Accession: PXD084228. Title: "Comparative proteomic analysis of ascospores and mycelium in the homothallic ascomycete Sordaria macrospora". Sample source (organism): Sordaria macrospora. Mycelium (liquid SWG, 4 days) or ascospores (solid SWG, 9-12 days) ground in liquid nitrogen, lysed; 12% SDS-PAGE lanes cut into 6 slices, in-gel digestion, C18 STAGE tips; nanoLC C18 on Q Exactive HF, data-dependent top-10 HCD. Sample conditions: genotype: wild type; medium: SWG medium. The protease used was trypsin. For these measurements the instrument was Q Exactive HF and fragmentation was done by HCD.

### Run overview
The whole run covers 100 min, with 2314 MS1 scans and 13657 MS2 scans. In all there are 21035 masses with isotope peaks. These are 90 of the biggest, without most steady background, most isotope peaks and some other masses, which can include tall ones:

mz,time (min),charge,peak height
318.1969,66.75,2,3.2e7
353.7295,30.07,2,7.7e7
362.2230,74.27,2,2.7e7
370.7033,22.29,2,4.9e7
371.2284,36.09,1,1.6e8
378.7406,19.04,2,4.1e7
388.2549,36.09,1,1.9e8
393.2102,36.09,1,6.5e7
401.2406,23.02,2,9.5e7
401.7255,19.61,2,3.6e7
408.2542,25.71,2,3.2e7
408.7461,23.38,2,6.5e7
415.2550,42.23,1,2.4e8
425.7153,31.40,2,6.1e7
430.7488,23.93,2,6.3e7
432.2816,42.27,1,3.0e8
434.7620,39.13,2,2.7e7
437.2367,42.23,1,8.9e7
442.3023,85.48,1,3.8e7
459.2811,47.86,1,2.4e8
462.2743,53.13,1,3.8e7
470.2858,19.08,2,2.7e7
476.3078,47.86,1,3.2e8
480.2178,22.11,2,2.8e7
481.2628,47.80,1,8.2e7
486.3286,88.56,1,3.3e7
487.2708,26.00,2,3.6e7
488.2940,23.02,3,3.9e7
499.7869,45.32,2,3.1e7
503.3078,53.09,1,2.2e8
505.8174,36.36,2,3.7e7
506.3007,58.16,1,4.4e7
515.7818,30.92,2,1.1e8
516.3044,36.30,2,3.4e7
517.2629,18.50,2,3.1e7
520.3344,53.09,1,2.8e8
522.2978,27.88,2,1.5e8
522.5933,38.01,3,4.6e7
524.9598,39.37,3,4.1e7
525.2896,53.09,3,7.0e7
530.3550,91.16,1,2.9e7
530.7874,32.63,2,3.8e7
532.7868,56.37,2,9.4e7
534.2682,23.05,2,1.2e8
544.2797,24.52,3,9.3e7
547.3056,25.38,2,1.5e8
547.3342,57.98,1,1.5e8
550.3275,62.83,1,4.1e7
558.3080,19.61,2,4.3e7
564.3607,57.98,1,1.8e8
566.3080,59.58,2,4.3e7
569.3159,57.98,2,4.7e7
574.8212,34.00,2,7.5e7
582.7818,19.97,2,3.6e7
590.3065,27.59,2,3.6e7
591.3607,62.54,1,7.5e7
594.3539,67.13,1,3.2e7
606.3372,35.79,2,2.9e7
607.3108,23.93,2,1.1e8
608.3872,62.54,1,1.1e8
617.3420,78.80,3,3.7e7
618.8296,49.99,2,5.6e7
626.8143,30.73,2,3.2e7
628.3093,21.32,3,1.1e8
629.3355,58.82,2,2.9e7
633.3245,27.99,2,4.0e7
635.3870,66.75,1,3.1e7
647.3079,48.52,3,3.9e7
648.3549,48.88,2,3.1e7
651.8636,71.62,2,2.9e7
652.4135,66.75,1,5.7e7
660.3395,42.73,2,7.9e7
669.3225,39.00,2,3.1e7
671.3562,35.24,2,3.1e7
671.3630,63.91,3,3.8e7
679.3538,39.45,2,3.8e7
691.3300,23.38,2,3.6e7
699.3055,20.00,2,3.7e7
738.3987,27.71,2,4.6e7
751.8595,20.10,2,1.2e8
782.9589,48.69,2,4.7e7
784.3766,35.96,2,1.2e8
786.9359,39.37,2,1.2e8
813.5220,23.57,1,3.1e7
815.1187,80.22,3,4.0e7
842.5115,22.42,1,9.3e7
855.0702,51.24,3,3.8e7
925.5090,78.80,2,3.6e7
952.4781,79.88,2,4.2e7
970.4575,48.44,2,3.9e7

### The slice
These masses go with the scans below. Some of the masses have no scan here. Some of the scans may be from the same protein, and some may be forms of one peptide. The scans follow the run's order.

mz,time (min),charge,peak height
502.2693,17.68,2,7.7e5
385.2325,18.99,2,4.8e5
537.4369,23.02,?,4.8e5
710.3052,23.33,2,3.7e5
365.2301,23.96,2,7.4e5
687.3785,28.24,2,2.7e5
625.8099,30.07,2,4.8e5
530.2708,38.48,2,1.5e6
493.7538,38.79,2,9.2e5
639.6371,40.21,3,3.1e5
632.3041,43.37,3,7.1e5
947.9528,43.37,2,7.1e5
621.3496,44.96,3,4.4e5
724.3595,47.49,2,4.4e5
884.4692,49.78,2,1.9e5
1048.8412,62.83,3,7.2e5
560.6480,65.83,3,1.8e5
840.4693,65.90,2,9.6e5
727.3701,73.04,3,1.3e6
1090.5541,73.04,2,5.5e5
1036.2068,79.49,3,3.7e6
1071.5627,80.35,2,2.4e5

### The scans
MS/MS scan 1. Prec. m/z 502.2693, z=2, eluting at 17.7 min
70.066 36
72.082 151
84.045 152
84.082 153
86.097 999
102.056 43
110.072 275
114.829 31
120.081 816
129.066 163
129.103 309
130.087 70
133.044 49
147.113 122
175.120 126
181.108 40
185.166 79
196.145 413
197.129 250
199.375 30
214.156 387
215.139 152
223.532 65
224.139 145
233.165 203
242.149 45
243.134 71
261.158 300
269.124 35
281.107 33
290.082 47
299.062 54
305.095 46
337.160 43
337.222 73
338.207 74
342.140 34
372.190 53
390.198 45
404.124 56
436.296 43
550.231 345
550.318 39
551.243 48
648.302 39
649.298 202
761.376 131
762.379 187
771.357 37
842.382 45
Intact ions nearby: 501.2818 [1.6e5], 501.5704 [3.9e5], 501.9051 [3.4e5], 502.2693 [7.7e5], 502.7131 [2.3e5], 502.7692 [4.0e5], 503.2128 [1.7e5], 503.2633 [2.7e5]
Putative peptide: QILVC[+57.0215]ENK
ID confidence: confident, 99%
Peak assignments: 72.082 (imm(V)), 84.045 (imm(E-H2O)), 84.082 (imm(K-NH3)), 86.097 (imm(L/I)), 102.056 (imm(E)), 129.103 (y_1-H2O), 130.087 (y_1-NH3), 133.044 (imm(C(cam))), 147.113 (y_1), 214.156 (a_2), 224.139 (b_2-H2O), 242.149 (b_2), 261.158 (y_2), 290.082 (int C[+57.0215]E), 337.222 (b_3-H2O), 338.207 (b_3-NH3), 372.190 (y_3-H2O), 390.198 (y_3), 404.124 (int C[+57.0215]EN), 436.296 (b_4-H2O), 550.231 (y_4), 649.298 (y_5), 762.379 (y_6)

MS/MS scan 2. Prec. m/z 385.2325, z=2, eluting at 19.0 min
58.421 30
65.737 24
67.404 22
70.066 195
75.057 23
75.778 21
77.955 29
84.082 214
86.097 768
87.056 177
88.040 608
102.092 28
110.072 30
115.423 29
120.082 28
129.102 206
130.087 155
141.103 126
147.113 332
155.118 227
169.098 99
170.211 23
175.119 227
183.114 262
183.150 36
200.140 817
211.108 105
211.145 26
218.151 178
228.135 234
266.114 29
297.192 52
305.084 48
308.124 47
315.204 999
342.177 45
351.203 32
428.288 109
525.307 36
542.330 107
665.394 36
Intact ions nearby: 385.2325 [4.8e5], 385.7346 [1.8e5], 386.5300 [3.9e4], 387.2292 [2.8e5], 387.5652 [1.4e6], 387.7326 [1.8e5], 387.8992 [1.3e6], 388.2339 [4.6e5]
Putative peptide: NLNLPAK
ID confidence: confident, 99%
Peak assignments: 70.066 (imm(P)), 84.082 (imm(K-NH3)), 86.097 (imm(L/I)), 87.056 (a_1), 129.102 (y_1-H2O), 130.087 (y_1-NH3), 141.103 (int PA-CO), 147.113 (y_1), 169.098 (int PA), 183.150 (int LP-CO), 200.140 (a_2), 211.108 (b_2-NH3), 211.145 (int LP), 218.151 (y_2), 228.135 (b_2), 297.192 (y_3-H2O), 315.204 (y_3), 342.177 (b_3), 428.288 (y_4), 525.307 (y_5-NH3), 542.330 (y_5)

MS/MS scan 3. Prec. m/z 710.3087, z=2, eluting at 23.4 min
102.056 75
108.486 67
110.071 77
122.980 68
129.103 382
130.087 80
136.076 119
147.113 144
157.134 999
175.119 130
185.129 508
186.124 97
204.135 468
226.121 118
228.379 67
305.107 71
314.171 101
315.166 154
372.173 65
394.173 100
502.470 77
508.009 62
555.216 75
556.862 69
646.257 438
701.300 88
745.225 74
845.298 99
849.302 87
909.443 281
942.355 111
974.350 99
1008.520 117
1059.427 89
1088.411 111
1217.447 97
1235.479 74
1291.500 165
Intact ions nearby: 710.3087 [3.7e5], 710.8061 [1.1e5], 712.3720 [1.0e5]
Putative peptide: ALEESNYELEGK + a potassium ion in place of a proton (+37.956 Da) (site open)
ID confidence: fairly confident, 90%
Peak assignments: 102.056 (imm(E)), 129.103 (y_1-H2O), 130.087 (y_1-NH3), 136.076 (imm(Y)), 147.113 (y_1), 157.134 (a_2), 185.129 (b_2), 186.124 (y_2-H2O), 204.135 (y_2), 314.171 (b_3), 315.166 (y_3-H2O), 372.173 (int ELE), 701.300 (parent-H2O 2+), 845.298 (b_7), 974.350 (b_8), 1088.411 (y_9-H2O), 1235.479 (y_10)

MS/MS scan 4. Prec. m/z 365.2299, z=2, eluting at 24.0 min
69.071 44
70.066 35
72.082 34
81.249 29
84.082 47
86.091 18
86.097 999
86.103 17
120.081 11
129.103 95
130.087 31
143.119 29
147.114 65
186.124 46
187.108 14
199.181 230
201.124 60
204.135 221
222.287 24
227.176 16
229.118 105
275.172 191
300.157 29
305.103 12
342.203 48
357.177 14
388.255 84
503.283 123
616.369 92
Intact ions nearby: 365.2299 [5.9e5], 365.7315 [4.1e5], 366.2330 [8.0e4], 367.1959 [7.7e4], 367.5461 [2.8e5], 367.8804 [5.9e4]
Putative peptide: ILDLAGK
ID confidence: confident, 99%
Peak assignments: 84.082 (imm(K-NH3)), 86.097 (imm(L/I)), 129.103 (y_1-H2O), 130.087 (y_1-NH3), 147.114 (y_1), 186.124 (y_2-H2O), 187.108 (y_2-NH3), 199.181 (a_2), 201.124 (int LD-CO), 204.135 (y_2), 227.176 (b_2), 229.118 (int LD), 275.172 (y_3), 300.157 (int DLA), 342.203 (b_3), 357.177 (int DLAG), 388.255 (y_4), 503.283 (y_5), 616.369 (y_6)

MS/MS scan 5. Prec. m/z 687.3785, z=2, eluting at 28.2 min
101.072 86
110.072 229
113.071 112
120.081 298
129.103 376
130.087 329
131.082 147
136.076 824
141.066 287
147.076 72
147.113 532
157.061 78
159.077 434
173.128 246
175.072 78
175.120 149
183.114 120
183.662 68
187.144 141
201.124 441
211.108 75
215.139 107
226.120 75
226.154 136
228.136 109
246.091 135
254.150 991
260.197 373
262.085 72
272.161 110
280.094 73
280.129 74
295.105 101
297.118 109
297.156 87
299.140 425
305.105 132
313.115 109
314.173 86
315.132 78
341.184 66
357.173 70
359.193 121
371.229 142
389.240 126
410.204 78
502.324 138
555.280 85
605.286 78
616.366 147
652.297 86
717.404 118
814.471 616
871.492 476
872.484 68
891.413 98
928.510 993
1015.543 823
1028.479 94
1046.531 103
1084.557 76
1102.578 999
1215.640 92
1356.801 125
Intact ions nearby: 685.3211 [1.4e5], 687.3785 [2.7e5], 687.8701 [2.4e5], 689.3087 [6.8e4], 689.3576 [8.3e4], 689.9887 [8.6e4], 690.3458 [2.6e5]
Putative peptide: GTLSSGGPTNLEIK
ID confidence: fairly confident, 90%
Peak assignments: 129.103 (y_1-H2O), 130.087 (y_1-NH3), 131.082 (a_2), 141.066 (b_2-H2O), 147.076 (int SS-CO), 147.113 (y_1), 157.061 (int SS-H2O), 159.077 (b_2), 173.128 (int LS-CO), 175.072 (int SS), 183.114 (int LS-H2O), 187.144 (int TL-CO), 201.124 (int LS), 215.139 (int TL), 228.136 (int NL), 254.150 (b_3-H2O), 260.197 (y_2), 272.161 (b_3), 341.184 (b_4-H2O), 359.193 (b_4), 371.229 (y_3-H2O), 389.240 (y_3), 502.324 (y_4), 555.280 (int PTNLE), 616.366 (y_5), 814.471 (y_7), 871.492 (y_8), 928.510 (y_9), 1015.543 (y_10), 1084.557 (y_11-H2O), 1102.578 (y_11)

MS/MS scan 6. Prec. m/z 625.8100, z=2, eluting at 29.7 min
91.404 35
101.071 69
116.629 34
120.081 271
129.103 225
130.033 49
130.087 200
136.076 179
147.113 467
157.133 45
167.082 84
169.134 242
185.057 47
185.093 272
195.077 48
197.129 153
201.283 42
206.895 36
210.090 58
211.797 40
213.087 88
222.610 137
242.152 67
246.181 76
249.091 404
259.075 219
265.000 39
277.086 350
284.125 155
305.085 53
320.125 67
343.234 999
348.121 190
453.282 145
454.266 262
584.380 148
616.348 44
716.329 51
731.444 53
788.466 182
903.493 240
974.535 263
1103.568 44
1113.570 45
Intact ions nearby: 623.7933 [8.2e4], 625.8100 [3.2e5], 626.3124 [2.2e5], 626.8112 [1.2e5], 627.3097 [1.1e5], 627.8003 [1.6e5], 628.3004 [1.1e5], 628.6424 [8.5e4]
Putative peptide: M[+15.9949]EADGFIQPVK
ID confidence: confident, 99%
Peak assignments: 101.071 (imm(Q)), 120.081 (imm(F)), 129.103 (y_1-H2O), 130.087 (y_1-NH3), 147.113 (y_1), 169.134 (int PV-CO), 197.129 (int PV), 213.087 (b_2-CH4SO), 242.152 (int IQ), 246.181 (y_2), 249.091 (a_2), 259.075 (b_2-H2O), 277.086 (b_2), 284.125 (b_3-CH4SO), 320.125 (a_3), 343.234 (y_3), 348.121 (b_3), 453.282 (y_4-H2O), 454.266 (y_4-NH3), 584.380 (y_5), 716.329 (b_7-CH4SO), 731.444 (y_6), 788.466 (y_7), 903.493 (y_8), 974.535 (y_9), 1103.568 (y_10)

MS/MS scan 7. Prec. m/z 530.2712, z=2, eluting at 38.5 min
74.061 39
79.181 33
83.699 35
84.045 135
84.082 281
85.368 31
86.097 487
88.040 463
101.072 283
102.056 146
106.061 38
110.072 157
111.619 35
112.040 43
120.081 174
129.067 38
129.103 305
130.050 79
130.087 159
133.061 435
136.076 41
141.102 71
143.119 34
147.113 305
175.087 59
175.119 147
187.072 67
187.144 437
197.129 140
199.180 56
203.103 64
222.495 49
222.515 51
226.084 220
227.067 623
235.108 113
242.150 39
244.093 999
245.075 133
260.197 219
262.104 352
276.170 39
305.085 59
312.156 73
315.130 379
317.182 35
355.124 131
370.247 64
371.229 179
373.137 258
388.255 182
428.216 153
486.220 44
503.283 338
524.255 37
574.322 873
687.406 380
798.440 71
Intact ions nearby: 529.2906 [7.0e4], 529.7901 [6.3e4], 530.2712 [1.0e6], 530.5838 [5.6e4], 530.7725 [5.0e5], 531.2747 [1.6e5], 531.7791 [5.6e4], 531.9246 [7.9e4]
Putative peptide: [+42.0106]-SDQLADQLK
ID confidence: confident, 99%
Peak assignments: 84.045 (imm(Q-NH3)), 84.082 (imm(K-NH3)), 86.097 (imm(L/I)), 88.040 (imm(D)), 101.072 (imm(Q)), 102.056 (a_1), 129.103 (y_1-H2O), 130.050 (b_1), 130.087 (y_1-NH3), 147.113 (y_1), 187.072 (int AD), 227.067 (b_2-H2O), 242.150 (int QL), 244.093 (int DQ), 245.075 (b_2), 260.197 (y_2), 315.130 (int ADQ), 355.124 (b_3-H2O), 370.247 (y_3-H2O), 371.229 (y_3-NH3), 373.137 (b_3), 388.255 (y_3), 428.216 (int DQLA), 486.220 (b_4), 503.283 (y_4), 574.322 (y_5), 687.406 (y_6), 798.440 (y_7-NH3)

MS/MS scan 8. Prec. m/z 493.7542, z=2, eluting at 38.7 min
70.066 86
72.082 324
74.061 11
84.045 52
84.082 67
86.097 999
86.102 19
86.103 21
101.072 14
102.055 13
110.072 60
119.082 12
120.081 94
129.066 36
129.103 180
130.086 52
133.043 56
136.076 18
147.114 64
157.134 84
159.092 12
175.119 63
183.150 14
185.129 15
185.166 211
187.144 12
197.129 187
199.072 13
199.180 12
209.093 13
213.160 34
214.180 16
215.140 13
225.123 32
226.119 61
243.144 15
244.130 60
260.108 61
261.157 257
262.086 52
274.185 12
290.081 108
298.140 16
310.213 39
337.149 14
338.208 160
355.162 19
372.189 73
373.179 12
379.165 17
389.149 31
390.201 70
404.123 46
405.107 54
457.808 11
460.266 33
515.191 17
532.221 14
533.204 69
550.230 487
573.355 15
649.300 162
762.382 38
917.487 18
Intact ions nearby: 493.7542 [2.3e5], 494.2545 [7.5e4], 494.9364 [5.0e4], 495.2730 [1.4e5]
Compared with scan 1, the neutral mass is about 17.03 Da lighter. Recurring here: scan 1's y_1, y_2, y_3, y_4, y_5 and y_6. Shifted by that mass: scan 1's b_2 to 225.123.
Putative peptide: [-17.0265]-QILVC[+57.0215]ENK
ID confidence: confident, 99%
Peak assignments: 72.082 (imm(V)), 84.045 (a_1), 84.082 (imm(K-NH3)), 86.097 (imm(L/I)), 101.072 (imm(Q)), 102.055 (imm(E)), 129.103 (y_1-H2O), 130.086 (y_1-NH3), 133.043 (imm(C(cam))), 147.114 (y_1), 185.166 (int LV-CO), 197.129 (a_2), 213.160 (int LV), 225.123 (b_2), 243.144 (y_2-H2O), 244.130 (y_2-NH3), 260.108 (int VC[+57.0215]), 261.157 (y_2), 262.086 (int C[+57.0215]E-CO), 290.081 (int C[+57.0215]E), 310.213 (a_3), 338.208 (b_3), 372.189 (y_3-H2O), 389.149 (int VC[+57.0215]E), 390.201 (y_3), 404.123 (int C[+57.0215]EN), 532.221 (y_4-H2O), 533.204 (y_4-NH3), 550.230 (y_4), 649.300 (y_5), 762.382 (y_6)

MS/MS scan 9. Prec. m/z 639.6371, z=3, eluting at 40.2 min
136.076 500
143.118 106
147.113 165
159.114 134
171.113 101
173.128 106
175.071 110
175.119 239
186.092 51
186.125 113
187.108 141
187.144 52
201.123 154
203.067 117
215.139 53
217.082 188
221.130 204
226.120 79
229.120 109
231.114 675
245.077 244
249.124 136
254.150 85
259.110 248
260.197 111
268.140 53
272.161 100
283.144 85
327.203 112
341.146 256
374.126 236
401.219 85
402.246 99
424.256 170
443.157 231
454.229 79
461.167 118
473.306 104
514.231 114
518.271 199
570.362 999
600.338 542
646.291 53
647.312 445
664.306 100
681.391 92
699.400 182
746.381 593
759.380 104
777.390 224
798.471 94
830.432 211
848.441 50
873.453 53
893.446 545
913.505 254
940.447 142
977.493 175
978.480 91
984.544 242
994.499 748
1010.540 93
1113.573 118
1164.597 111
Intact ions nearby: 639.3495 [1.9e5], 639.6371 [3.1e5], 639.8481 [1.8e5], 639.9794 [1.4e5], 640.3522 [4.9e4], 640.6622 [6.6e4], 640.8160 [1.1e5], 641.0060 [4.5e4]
Putative peptide: [-17.0265]-QFDSVDEEADVEPPTKK
ID confidence: fairly confident, 90%
Peak assignments: 147.113 (y_1), 231.114 (a_2), 259.110 (b_2), 327.203 (int PTK), 424.256 (int PPTK), 443.157 (b_4-H2O), 461.167 (b_4), 473.306 (y_4), 570.362 (y_5), 681.391 (y_6-H2O), 699.400 (y_6), 798.471 (y_7), 913.505 (y_8), 984.544 (y_9), 1113.573 (y_10)

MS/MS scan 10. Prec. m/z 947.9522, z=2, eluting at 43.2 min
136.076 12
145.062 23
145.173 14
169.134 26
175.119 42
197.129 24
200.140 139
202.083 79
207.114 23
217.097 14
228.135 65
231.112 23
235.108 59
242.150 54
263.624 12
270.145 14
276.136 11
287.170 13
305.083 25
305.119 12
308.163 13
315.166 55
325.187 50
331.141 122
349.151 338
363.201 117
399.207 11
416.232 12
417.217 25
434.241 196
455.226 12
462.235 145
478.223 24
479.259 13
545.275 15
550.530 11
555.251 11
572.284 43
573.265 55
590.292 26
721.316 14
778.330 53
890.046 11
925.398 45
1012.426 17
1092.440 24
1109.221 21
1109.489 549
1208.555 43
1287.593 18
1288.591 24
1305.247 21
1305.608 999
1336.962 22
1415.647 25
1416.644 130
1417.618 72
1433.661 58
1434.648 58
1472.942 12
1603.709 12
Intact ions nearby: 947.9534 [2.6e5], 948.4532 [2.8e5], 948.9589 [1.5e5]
Putative peptide: FSNIQPVPSFGNEDSTR
ID confidence: confident, 99%
Peak assignments: 169.134 (int PV-CO), 175.119 (y_1), 197.129 (int PV), 200.140 (int NI-CO), 202.083 (int SN), 207.114 (a_2), 217.097 (b_2-H2O), 228.135 (int NI), 235.108 (b_2), 242.150 (int IQ), 315.166 (int SNI), 325.187 (int QPV), 331.141 (b_3-H2O), 349.151 (b_3), 363.201 (y_3), 434.241 (a_4), 462.235 (b_4), 478.223 (y_4), 555.251 (y_10 2+), 572.284 (b_5-H2O), 573.265 (b_5-NH3), 590.292 (b_5), 721.316 (y_6), 778.330 (y_7), 925.398 (y_8), 1012.426 (y_9), 1092.440 (y_10-NH3), 1109.489 (y_10), 1208.555 (y_11), 1287.593 (y_12-H2O), 1288.591 (y_12-NH3), 1305.608 (y_12), 1415.647 (y_13-H2O), 1416.644 (y_13-NH3), 1433.661 (y_13)

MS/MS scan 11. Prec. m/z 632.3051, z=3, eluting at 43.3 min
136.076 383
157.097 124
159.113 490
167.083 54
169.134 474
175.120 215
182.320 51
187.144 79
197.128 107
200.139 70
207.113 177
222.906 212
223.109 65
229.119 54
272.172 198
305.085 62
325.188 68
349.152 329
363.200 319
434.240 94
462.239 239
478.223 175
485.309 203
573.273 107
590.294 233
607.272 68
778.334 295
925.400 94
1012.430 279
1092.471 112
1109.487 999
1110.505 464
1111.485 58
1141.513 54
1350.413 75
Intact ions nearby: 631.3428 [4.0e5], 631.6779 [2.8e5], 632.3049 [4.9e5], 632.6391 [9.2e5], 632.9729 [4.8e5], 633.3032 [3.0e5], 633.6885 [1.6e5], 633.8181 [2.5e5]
Same neutral mass as scan 10, in a different charge state and at about the same time. The peaks in common include that scan's b_5, y_1, y_3, y_4, y_7, y_8, y_9 and y_10.
Putative peptide: FSNIQPVPSFGNEDSTR
ID confidence: confident, 99%
Peak assignments: 169.134 (int PV-CO), 175.120 (y_1), 197.128 (int PV), 207.113 (a_2), 325.188 (int QPV), 349.152 (b_3), 363.200 (y_3), 434.240 (a_4), 462.239 (b_4), 478.223 (y_4), 573.273 (b_5-NH3), 590.294 (b_5), 607.272 (y_5), 778.334 (y_7), 925.400 (y_8), 1012.430 (y_9), 1092.471 (y_10-NH3), 1109.487 (y_10)

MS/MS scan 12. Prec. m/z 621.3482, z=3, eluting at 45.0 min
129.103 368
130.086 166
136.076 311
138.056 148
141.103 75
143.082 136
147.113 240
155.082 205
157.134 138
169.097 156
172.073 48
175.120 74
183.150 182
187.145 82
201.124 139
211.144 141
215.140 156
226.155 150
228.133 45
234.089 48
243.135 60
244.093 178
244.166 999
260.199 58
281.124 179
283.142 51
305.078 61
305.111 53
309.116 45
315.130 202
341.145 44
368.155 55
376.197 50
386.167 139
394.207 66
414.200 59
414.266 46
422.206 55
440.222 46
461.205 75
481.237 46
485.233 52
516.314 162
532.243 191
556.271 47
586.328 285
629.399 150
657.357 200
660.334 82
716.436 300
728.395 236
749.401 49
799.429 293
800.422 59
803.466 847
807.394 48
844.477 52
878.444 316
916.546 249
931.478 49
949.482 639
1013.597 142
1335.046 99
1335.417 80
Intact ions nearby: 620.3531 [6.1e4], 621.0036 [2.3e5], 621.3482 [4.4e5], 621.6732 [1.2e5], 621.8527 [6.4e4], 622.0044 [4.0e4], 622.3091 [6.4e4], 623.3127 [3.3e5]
Putative peptide: not identified

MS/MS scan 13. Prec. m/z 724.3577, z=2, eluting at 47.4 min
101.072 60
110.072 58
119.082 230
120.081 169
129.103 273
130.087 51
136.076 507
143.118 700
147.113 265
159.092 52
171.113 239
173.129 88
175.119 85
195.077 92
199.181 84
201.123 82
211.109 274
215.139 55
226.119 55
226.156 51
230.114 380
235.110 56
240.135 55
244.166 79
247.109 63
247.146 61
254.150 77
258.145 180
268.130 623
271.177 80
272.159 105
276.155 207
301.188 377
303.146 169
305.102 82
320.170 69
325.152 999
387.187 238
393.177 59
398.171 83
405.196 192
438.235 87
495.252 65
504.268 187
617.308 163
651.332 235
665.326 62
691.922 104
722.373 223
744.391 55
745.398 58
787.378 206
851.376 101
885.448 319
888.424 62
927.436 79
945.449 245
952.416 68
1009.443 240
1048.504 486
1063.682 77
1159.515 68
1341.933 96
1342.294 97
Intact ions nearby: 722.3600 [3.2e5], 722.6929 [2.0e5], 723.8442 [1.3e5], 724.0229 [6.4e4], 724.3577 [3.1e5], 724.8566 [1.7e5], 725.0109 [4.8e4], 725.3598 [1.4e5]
Putative peptide: GITQYYAFVEEK
ID confidence: confident, 99%
Peak assignments: 101.072 (imm(Q)), 120.081 (imm(F)), 129.103 (y_1-H2O), 130.087 (y_1-NH3), 136.076 (imm(Y)), 143.118 (a_2), 147.113 (y_1), 171.113 (b_2), 215.139 (int IT), 230.114 (int TQ), 235.110 (int YA), 244.166 (a_3), 247.146 (int FV), 254.150 (b_3-H2O), 258.145 (y_2-H2O), 272.159 (b_3), 276.155 (y_2), 387.187 (y_3-H2O), 393.177 (int TQY), 398.171 (int YYA), 405.196 (y_3), 504.268 (y_4), 651.332 (y_5), 722.373 (y_6), 885.448 (y_7), 927.436 (b_8-NH3), 1048.504 (y_8)

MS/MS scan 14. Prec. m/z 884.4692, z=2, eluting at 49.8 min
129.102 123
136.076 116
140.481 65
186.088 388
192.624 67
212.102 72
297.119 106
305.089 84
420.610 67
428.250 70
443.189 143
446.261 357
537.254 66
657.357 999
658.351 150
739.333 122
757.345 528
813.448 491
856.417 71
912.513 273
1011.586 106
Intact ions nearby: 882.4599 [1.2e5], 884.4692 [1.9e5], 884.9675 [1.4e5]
Putative peptide: [+42.0106]-SGQQSNLVVGVPNPTTK
ID confidence: fairly confident, 90%
Peak assignments: 129.102 (y_1-H2O), 186.088 (int GQ), 212.102 (int PN), 297.119 (b_3-H2O), 428.250 (y_4-H2O), 443.189 (b_4), 446.261 (y_4), 657.357 (y_6), 739.333 (b_7-H2O), 757.345 (b_7), 813.448 (y_8), 856.417 (b_8), 912.513 (y_9), 1011.586 (y_10)

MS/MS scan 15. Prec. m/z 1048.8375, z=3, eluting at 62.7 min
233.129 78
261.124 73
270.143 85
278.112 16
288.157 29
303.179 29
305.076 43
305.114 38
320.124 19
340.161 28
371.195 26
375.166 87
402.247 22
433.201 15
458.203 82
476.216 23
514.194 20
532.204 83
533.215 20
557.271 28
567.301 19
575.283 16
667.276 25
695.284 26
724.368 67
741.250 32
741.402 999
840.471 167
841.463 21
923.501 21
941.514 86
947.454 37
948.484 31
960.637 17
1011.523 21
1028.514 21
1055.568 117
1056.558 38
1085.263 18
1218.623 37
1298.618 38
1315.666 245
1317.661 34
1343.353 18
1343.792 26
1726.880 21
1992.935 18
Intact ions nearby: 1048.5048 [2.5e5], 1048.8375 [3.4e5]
Putative peptide: unassigned

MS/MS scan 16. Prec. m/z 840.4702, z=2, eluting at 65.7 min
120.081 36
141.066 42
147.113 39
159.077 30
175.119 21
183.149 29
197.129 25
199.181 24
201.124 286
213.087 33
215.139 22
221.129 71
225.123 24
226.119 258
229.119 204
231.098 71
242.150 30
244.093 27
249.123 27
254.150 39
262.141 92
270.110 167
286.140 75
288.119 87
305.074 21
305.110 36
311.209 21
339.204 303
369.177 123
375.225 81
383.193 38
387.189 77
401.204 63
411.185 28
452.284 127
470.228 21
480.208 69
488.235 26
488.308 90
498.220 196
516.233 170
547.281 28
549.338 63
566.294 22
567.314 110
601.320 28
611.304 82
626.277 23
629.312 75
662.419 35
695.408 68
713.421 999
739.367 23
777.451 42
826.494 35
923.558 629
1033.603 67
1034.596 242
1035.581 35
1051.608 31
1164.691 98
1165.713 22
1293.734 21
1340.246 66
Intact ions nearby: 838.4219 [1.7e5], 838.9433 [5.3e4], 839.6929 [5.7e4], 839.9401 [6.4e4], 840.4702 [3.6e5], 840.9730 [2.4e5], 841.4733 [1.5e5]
Putative peptide: DLGTEIQPIPQIIDK
ID confidence: confident, 99%
Peak assignments: 141.066 (int GT-H2O), 147.113 (y_1), 159.077 (int GT), 201.124 (a_2), 213.087 (int TE-H2O), 226.119 (int QP), 229.119 (b_2), 231.098 (int TE), 242.150 (int IQ), 262.141 (y_2), 270.110 (int GTE-H2O), 286.140 (b_3), 288.119 (int GTE), 339.204 (int IQP), 369.177 (b_4-H2O), 375.225 (y_3), 387.189 (b_4), 401.204 (int LGTE), 452.284 (int IQPI), 488.235 (a_5), 488.308 (y_4), 498.220 (b_5-H2O), 516.233 (b_5), 549.338 (int PIPQI), 567.314 (int PQIID), 601.320 (a_6), 611.304 (b_6-H2O), 629.312 (b_6), 662.419 (int PIPQII), 695.408 (y_6-H2O), 713.421 (y_6), 739.367 (b_7-H2O), 826.494 (y_7), 923.558 (y_8), 1033.603 (y_9-H2O), 1034.596 (y_9-NH3), 1051.608 (y_9), 1164.691 (y_10), 1293.734 (y_11)

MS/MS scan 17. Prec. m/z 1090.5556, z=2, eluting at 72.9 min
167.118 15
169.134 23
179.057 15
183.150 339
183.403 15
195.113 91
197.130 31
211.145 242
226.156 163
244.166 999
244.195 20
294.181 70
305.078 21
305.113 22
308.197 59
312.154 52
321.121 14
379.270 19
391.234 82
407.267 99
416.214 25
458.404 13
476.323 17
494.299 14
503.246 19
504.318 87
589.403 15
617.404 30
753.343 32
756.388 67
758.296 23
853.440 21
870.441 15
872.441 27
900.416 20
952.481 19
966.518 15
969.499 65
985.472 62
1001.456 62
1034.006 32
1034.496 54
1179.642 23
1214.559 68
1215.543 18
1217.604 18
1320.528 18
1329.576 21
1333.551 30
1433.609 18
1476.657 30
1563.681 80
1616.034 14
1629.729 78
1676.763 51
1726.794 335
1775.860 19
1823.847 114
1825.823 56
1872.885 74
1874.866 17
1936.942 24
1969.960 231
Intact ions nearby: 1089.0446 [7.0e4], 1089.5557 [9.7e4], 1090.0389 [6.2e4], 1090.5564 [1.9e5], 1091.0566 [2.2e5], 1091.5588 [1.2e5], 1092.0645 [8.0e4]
Putative peptide: LPPPVLSFDNVTFSYSGDPK
ID confidence: confident, 99%
Peak assignments: 167.118 (int PP-CO), 169.134 (int PV-CO), 183.150 (a_2), 195.113 (int PP), 197.130 (int PV), 211.145 (b_2), 226.156 (y_2-H2O), 244.166 (y_2), 294.181 (int PPV), 308.197 (b_3), 391.234 (int PPPV), 407.267 (int PPVL), 416.214 (y_4), 476.323 (a_5), 494.299 (int PPVLS), 503.246 (y_5), 504.318 (b_5), 589.403 (a_6), 617.404 (b_6), 753.343 (y_7), 900.416 (y_8), 966.518 (b_9), 985.472 (y_18 2+), 1001.456 (y_9), 1034.006 (y_19 2+), 1179.642 (b_11), 1214.559 (y_11), 1329.576 (y_12), 1476.657 (y_13), 1563.681 (y_14), 1676.763 (y_15), 1775.860 (y_16), 1872.885 (y_17), 1936.942 (b_18), 1969.960 (y_18)

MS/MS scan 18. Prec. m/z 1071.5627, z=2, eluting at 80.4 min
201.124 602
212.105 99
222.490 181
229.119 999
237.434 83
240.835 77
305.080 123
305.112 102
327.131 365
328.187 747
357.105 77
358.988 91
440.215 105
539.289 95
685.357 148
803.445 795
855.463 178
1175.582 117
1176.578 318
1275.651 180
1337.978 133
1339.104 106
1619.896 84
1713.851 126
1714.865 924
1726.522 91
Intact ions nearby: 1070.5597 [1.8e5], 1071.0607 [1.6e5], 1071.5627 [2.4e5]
Putative peptide: DIVVPNDIVAWDPSIAPYR via the M+2 peak
ID confidence: leaning, 75%
Runners-up: DIVVPN[+0.9840]DIVAWDPSIAPYR via the M+1 peak - doubtful, 5%
A deamidated peptide is hard to tell from a heavier isotope of the unmodified one.
Peak assignments for the first candidate: 201.124 (a_2), 212.105 (int PN), 229.119 (b_2), 327.131 (int PND), 328.187 (b_3), 440.215 (int PNDI), 685.357 (y_12-H2O 2+), 803.445 (y_7), 1175.582 (y_10), 1176.578 (y_10 isotope), 1713.851 (y_15), 1714.865 (y_15 isotope)

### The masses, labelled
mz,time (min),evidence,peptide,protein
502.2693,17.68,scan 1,QILVC[+57.0215]ENK,ABC transporter domain-containing protein (A0A8S8ZWU8)
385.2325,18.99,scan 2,NLNLPAK,ATP-dependent RNA helicase DHH1 (A0A8S8ZH69)
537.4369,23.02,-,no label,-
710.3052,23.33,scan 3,"ALEESNYELEGK, carrying a potassium ion in place of a proton (+37.956 Da) at an undetermined site","KRT10 of Homo sapiens (or a close relative), a contaminant"
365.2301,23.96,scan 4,ILDLAGK,ATP-dependent RNA helicase DHH1 (A0A8S8ZH69)
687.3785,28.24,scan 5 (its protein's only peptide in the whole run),GTLSSGGPTNLEIK,Amine oxidase domain-containing protein (A0A8S8ZDI6) (rests on one peptide)
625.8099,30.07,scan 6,M[+15.9949]EADGFIQPVK,ABC transporter domain-containing protein (A0A8S8ZWU8)
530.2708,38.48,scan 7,[+42.0106]-SDQLADQLK,ATP-dependent RNA helicase DHH1 (A0A8S8ZH69)
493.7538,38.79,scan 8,[-17.0265]-QILVC[+57.0215]ENK,ABC transporter domain-containing protein (A0A8S8ZWU8)
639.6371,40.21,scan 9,[-17.0265]-QFDSVDEEADVEPPTKK,J domain-containing protein (A0A8S8ZQ27)
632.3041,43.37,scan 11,FSNIQPVPSFGNEDSTR,J domain-containing protein (A0A8S8ZQ27)
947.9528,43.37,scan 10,FSNIQPVPSFGNEDSTR,J domain-containing protein (A0A8S8ZQ27)
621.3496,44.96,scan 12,no label,-
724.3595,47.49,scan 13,GITQYYAFVEEK,ATP-dependent RNA helicase DHH1 (A0A8S8ZH69)
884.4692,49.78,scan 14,[+42.0106]-SGQQSNLVVGVPNPTTK,HAD-superfamily hydrolase (A0A8S8ZQK8)
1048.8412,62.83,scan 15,no label,-
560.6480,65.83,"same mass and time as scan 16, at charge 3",DLGTEIQPIPQIIDK,ATP-dependent RNA helicase DHH1 (A0A8S8ZH69)
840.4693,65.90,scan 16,DLGTEIQPIPQIIDK,ATP-dependent RNA helicase DHH1 (A0A8S8ZH69)
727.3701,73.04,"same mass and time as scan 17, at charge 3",LPPPVLSFDNVTFSYSGDPK,ABC transporter domain-containing protein (A0A8S8ZWU8)
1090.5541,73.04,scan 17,LPPPVLSFDNVTFSYSGDPK,ABC transporter domain-containing protein (A0A8S8ZWU8)
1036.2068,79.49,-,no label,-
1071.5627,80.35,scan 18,DIVVPNDIVAWDPSIAPYR via the M+2 peak (uncertain),"HAD-superfamily hydrolase (A0A8S8ZQK8), if the peptide is right"

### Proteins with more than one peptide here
- Scans 1, 6, 8 and 17: 3 peptides of ABC transporter domain-containing protein (SMACR_05099, A0A8S8ZWU8). These scans cover residues 362-372, 387-406 and 580-587 of its 613 residues.
- Scans 2, 4, 7, 13 and 16: 5 peptides of ATP-dependent RNA helicase DHH1 (SMACR_06365, A0A8S8ZH69). These scans cover residues 2-10, 24-30, 174-180, 256-267 and 400-414 of its 584 residues.
- Scans 9, 10 and 11: 2 peptides of J domain-containing protein (SMACR_01211, A0A8S8ZQ27). These scans cover residues 166-182 and 203-219 of its 445 residues.